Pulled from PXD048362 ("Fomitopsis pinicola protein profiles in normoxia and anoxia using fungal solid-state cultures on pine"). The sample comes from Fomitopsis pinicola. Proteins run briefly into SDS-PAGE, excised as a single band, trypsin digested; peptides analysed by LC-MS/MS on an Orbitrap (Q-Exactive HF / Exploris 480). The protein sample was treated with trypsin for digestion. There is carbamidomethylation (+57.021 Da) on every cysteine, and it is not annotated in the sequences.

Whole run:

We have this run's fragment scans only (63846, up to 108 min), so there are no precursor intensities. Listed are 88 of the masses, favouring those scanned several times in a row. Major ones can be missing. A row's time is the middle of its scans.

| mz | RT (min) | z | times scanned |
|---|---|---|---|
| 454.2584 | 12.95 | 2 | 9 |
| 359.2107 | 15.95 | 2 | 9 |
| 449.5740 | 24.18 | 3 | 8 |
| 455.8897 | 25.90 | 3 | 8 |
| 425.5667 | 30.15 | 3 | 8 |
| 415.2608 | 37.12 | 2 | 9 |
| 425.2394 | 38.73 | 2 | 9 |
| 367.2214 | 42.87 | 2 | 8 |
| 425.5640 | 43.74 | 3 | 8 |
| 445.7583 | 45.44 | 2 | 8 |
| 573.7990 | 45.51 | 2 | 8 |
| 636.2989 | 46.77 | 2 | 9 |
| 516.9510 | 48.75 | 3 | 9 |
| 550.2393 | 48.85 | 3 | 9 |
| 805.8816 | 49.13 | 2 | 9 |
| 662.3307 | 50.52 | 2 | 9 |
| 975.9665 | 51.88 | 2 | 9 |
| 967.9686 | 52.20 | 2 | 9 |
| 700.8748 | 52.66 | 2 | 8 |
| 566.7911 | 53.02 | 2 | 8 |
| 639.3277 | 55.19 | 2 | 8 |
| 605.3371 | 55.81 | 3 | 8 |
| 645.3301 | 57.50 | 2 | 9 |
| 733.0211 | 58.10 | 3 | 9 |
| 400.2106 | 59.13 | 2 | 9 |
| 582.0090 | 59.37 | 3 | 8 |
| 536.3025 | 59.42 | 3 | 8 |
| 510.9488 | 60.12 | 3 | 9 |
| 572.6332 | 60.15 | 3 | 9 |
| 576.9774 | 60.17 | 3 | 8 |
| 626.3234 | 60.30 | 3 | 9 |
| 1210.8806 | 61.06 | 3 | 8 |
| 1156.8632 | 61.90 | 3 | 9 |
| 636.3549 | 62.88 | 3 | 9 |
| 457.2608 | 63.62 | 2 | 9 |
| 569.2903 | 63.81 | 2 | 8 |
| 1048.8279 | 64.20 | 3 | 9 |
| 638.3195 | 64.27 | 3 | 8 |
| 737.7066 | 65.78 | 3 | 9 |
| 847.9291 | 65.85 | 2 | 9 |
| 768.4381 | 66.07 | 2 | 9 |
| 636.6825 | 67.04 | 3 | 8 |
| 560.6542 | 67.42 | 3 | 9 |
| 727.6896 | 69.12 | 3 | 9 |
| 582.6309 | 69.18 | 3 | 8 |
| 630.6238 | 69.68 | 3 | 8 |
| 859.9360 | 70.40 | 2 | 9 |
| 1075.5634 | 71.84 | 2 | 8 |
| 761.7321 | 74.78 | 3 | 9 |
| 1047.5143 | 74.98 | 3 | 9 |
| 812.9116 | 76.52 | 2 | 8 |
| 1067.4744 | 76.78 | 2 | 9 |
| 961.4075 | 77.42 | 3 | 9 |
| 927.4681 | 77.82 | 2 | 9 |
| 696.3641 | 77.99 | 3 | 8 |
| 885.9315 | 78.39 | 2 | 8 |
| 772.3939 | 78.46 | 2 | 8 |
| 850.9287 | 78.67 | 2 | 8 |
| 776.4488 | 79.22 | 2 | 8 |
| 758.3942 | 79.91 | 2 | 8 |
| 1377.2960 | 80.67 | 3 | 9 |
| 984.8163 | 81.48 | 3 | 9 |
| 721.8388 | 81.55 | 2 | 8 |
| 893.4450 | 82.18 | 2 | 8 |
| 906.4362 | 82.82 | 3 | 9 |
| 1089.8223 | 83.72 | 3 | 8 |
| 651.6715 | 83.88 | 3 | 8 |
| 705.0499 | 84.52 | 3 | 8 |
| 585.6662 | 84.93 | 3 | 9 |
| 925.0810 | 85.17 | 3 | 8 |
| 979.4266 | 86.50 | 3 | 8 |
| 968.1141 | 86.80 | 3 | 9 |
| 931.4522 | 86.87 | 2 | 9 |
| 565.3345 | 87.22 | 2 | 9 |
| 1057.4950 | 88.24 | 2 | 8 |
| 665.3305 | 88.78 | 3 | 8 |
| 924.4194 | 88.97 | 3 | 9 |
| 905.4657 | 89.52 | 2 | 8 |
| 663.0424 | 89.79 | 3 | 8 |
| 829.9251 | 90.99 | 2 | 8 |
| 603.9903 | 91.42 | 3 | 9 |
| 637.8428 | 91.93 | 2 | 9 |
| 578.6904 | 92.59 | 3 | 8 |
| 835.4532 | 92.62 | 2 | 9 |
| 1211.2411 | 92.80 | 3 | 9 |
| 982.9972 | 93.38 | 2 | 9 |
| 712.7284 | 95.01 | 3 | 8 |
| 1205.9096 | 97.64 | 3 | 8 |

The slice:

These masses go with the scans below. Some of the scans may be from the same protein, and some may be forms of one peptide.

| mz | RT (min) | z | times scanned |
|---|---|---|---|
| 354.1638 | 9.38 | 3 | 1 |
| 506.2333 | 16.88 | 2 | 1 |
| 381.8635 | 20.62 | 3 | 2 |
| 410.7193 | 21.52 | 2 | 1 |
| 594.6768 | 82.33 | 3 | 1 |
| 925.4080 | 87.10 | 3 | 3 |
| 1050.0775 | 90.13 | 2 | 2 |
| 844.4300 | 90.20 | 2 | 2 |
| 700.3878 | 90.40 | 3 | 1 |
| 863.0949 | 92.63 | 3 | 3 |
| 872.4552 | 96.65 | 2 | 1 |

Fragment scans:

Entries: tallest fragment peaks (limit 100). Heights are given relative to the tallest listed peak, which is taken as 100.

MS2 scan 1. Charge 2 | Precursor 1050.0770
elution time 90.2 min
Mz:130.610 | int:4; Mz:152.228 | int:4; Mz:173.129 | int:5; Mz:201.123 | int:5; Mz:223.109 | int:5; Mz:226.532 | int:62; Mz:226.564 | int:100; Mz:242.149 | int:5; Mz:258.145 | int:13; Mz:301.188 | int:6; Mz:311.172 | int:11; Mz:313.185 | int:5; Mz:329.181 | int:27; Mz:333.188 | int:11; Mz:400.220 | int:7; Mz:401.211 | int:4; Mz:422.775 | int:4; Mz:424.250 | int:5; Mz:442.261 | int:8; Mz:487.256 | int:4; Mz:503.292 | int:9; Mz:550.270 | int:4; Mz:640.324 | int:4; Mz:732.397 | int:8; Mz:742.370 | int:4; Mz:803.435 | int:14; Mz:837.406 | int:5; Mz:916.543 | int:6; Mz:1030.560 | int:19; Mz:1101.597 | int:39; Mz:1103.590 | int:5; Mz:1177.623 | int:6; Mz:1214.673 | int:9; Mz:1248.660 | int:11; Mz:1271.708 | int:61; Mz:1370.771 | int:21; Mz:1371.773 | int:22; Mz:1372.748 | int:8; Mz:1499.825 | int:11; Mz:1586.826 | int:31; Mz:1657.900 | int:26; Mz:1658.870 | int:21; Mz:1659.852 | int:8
Best candidate: SLGAIASEVGIANLATQGLGTR
Conf.: almost certain
Peak annotations: y13 (1271.708), y11 (1101.597), y16 (1586.826), b4 (329.181), y17 (1657.900), y14 isotope (1371.773), y14 (1370.771), y10 (1030.560), y8 (803.435), b3 (258.145), b4-H2O (311.172), y15 (1499.825), y3 (333.188), y5 (503.292), y12 (1214.673), y7 (732.397), b5 (442.261), int. NLAT (400.220), a4 (301.188), b5-H2O (424.250), a2 (173.129), int. GAIA (313.185), b2 (201.123), int. LGA (242.149)

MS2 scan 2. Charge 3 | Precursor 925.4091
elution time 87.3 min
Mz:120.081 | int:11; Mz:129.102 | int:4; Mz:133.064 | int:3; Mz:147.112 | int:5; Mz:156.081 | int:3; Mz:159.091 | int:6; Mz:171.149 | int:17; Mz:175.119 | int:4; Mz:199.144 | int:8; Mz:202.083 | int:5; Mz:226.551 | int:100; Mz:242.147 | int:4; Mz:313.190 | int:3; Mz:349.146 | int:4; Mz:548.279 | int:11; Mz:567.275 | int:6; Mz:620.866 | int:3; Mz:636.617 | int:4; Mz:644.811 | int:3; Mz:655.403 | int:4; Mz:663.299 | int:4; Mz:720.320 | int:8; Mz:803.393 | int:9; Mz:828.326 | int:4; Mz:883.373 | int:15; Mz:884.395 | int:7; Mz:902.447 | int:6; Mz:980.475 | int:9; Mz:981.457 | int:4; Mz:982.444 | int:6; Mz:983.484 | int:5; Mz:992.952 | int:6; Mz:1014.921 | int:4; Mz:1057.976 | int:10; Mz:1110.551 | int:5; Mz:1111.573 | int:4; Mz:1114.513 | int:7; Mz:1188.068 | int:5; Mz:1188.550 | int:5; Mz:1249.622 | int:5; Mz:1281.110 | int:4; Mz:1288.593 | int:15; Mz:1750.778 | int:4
Best candidate: unidentified

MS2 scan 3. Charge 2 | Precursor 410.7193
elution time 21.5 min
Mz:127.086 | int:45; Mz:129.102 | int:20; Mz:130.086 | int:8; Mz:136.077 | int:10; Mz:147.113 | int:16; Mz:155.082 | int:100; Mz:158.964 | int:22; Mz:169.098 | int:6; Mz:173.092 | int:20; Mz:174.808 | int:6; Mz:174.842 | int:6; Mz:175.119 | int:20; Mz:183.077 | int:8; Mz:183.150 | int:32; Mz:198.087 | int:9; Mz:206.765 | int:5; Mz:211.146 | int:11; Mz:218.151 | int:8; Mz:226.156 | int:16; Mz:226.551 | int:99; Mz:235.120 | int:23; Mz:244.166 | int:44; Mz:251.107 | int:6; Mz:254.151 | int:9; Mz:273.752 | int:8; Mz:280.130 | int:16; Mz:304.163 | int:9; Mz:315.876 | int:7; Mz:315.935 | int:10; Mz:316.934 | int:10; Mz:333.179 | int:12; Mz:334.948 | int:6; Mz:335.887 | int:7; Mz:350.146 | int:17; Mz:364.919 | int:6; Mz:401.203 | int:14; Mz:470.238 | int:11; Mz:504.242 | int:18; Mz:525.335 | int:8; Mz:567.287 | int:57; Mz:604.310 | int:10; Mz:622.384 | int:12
Best candidate: GPVPHDAK
Conf.: almost certain
Peak annotations: b2 (155.082), y5 (567.287), a2 (127.086), y1-H2O (129.102), int. PHD (350.146), y1 (147.113), a3 (226.156), y3 (333.179), y4 (470.238), b3 (254.151), y2 (218.151), y1-NH3 (130.086)

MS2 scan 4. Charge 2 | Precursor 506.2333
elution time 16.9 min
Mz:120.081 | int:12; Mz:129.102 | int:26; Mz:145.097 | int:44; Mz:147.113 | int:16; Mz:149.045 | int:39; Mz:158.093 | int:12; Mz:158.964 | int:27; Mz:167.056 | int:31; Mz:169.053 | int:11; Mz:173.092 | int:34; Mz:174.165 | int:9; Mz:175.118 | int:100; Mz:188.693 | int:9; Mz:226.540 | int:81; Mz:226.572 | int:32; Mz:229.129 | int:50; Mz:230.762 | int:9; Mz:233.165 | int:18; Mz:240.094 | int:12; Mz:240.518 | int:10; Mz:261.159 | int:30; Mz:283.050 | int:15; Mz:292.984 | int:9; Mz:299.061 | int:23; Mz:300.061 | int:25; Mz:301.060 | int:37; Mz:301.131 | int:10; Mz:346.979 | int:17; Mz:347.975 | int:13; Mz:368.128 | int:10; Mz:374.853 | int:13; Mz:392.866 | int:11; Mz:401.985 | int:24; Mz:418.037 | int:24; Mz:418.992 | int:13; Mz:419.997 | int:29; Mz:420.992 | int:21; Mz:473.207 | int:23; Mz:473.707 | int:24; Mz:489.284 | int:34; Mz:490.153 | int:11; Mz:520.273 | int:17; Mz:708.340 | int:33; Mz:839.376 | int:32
Best candidate: TAMGMGTTGGK
Conf.: almost certain
Peak annotations: a2 (145.097), b2 (173.092), y8 (708.340), y9 (839.376), y3 (261.159), y1-H2O (129.102), y6 (520.273), y1 (147.113)

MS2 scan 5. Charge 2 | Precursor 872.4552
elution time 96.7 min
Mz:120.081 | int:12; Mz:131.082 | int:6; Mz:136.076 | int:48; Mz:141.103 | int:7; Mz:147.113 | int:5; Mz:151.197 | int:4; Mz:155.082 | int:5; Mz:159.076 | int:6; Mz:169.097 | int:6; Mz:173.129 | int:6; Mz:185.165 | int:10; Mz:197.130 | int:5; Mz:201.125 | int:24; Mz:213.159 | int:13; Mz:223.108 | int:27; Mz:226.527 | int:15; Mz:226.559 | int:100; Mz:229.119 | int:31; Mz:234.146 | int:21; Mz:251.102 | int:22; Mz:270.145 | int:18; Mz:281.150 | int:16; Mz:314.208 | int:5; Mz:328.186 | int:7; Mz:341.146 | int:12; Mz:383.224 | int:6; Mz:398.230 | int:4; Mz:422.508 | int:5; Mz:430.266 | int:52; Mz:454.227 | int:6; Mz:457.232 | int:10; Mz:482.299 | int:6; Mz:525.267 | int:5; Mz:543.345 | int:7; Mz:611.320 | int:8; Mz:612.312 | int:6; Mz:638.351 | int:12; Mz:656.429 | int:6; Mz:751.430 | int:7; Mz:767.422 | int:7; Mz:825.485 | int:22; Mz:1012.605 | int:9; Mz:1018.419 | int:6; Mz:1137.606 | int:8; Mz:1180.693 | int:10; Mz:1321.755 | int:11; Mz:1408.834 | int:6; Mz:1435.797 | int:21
Best candidate: no reliable match
Seems to contain ions of: DLVELVRPGTGLANPAGDLALIPVSK, 3+, precursor 872.50. Ions: y1 (147.113), b2 (229.119), y2 (234.146), b3 (328.186), y4 (430.266), b4 (457.232), b7 (825.485), y10 (1012.605), y12 (1180.693), b13 (1321.755), b14 (1435.797)

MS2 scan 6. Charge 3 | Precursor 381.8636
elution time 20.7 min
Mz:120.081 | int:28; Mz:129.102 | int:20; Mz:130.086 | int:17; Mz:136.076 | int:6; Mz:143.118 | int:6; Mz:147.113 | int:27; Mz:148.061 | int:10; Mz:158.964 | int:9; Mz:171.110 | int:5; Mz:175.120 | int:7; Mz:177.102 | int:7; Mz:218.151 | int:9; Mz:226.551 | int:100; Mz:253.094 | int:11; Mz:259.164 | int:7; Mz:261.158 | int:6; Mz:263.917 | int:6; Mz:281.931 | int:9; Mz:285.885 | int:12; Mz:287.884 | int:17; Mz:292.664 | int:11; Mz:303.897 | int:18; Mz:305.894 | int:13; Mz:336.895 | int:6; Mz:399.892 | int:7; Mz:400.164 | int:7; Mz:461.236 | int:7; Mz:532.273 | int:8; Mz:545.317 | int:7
Best candidate: unknown

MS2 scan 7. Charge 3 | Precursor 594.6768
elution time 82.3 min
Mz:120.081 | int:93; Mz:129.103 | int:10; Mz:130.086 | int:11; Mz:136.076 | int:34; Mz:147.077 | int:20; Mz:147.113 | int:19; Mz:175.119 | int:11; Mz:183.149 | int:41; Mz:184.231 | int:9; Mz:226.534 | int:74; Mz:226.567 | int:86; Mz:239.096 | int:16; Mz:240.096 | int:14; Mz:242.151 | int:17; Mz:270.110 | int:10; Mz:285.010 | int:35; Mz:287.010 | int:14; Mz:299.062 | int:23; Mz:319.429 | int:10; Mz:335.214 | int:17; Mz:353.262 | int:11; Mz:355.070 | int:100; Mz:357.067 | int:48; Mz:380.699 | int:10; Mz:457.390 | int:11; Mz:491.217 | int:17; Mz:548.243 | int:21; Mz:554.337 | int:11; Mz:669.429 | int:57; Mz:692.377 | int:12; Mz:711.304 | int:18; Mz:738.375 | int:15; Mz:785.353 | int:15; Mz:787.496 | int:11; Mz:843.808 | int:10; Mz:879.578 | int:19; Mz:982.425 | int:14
Best candidate: IQTSAPGTFPIPIGAALK
Conf.: about even
Peak annotations: immonium F (120.081), y7 (669.429), y9 (879.578), y1 (147.113), b2 (242.151), y7 2+ (335.214), b8-H2O (738.375), y1-NH3 (130.086), y1-H2O (129.103)

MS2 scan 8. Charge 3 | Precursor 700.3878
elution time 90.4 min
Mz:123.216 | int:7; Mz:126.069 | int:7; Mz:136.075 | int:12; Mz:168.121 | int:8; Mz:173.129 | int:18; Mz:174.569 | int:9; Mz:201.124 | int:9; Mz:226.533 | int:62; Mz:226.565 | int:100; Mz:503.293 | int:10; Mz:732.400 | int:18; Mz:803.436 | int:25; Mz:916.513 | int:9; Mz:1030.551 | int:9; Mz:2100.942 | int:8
The same neutral mass as scan 1, at another charge and at about the same time. Recurring here: that scan's b2, y5, y7, y8 and y10.
Best candidate: SLGAIASEVGIANLATQGLGTR
Conf.: highly likely
Peak annotations: y8 (803.436), a2 (173.129), y7 (732.400), y5 (503.293), y10 (1030.551), y9 (916.513), b2 (201.124)

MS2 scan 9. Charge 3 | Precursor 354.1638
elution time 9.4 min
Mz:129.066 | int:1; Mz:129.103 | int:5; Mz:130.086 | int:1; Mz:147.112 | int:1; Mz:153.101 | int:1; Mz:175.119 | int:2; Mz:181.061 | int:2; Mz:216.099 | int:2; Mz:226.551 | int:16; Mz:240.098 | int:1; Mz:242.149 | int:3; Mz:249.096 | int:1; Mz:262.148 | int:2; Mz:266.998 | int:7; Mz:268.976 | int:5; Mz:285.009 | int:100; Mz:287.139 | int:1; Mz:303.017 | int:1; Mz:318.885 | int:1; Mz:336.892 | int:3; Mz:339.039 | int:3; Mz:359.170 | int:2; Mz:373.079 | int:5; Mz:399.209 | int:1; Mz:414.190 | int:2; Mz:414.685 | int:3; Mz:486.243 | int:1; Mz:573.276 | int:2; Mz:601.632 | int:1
Best candidate: SQQGSSSHSR
Conf.: highly likely
Peak annotations: y8-NH3 2+ (414.685), y5 (573.276), y8-H2O 2+ (414.190), y1 (175.119), b2 (216.099), y2 (262.148), y7 2+ (359.170), y3 (399.209), y5 2+ (287.139), y4 (486.243)

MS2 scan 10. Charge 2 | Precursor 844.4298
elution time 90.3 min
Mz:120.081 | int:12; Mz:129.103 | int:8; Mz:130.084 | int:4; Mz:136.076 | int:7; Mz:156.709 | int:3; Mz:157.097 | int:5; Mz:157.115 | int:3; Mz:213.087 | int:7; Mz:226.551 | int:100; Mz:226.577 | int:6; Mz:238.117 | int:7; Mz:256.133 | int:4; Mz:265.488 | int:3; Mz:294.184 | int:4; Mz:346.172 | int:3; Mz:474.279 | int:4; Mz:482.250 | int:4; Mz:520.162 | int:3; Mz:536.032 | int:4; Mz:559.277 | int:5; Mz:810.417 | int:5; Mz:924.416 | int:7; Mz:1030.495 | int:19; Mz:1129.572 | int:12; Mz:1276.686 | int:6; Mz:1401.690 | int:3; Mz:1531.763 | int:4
Best candidate: GVGPTFVGYSLQGMFK
Conf.: highly likely
Peak annotations: y9 (1030.495), immonium F (120.081), y10 (1129.572), a2 (129.103), immonium Y (136.076), y7 (810.417), b6 (559.277), b2 (157.097), y2 (294.184), y4 (482.250), y14 (1531.763), y1-NH3 (130.084)

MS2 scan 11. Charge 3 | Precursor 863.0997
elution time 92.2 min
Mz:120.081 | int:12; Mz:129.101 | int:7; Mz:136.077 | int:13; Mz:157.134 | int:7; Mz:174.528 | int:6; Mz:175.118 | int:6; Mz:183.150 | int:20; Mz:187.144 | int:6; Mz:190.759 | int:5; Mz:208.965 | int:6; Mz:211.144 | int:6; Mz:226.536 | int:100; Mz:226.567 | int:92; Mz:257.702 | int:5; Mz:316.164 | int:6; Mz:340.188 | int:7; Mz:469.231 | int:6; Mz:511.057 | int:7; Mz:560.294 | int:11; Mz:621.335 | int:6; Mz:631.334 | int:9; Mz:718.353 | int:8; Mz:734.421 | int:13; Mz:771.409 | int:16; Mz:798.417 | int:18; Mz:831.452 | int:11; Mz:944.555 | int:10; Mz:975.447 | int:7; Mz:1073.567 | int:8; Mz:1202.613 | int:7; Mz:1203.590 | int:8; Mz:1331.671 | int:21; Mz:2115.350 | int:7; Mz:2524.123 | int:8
Best candidate: no reliable match

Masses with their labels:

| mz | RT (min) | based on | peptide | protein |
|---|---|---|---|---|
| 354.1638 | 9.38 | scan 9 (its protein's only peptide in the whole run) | SQQGSSSHSR | DUF6534 domain-containing protein (S8DZE6) (rests on one peptide) |
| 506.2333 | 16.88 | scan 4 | TAMGMGTTGGK | Mitochondrial carrier protein (S8E8D5) |
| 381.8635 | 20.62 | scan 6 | unassigned | - |
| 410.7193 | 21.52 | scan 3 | GPVPHDAK | Mitochondrial carrier protein (S8E8D5) |
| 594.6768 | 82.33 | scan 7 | IQTSAPGTFPIPIGAALK (uncertain) | Mitochondrial carrier protein (S8E8D5), if the peptide is right |
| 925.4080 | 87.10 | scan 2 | unassigned | - |
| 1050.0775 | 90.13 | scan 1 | SLGAIASEVGIANLATQGLGTR | Mitochondrial carrier protein (S8E8D5) |
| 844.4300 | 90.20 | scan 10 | GVGPTFVGYSLQGMFK | Mitochondrial carrier protein (S8E8D5) |
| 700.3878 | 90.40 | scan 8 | SLGAIASEVGIANLATQGLGTR | Mitochondrial carrier protein (S8E8D5) |
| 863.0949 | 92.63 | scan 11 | unassigned | - |
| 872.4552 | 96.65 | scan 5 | unassigned | - |

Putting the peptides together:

- Scans 1, 3, 4, 8 and 10: 4 peptides of Mitochondrial carrier protein (FOMPIDRAFT_1023356, S8E8D5, Fomitopsis schrenkii). These scans cover residues 16-23, 82-97, 263-284 and 304-314 of its 314 residues. Scan 7 may belong here too.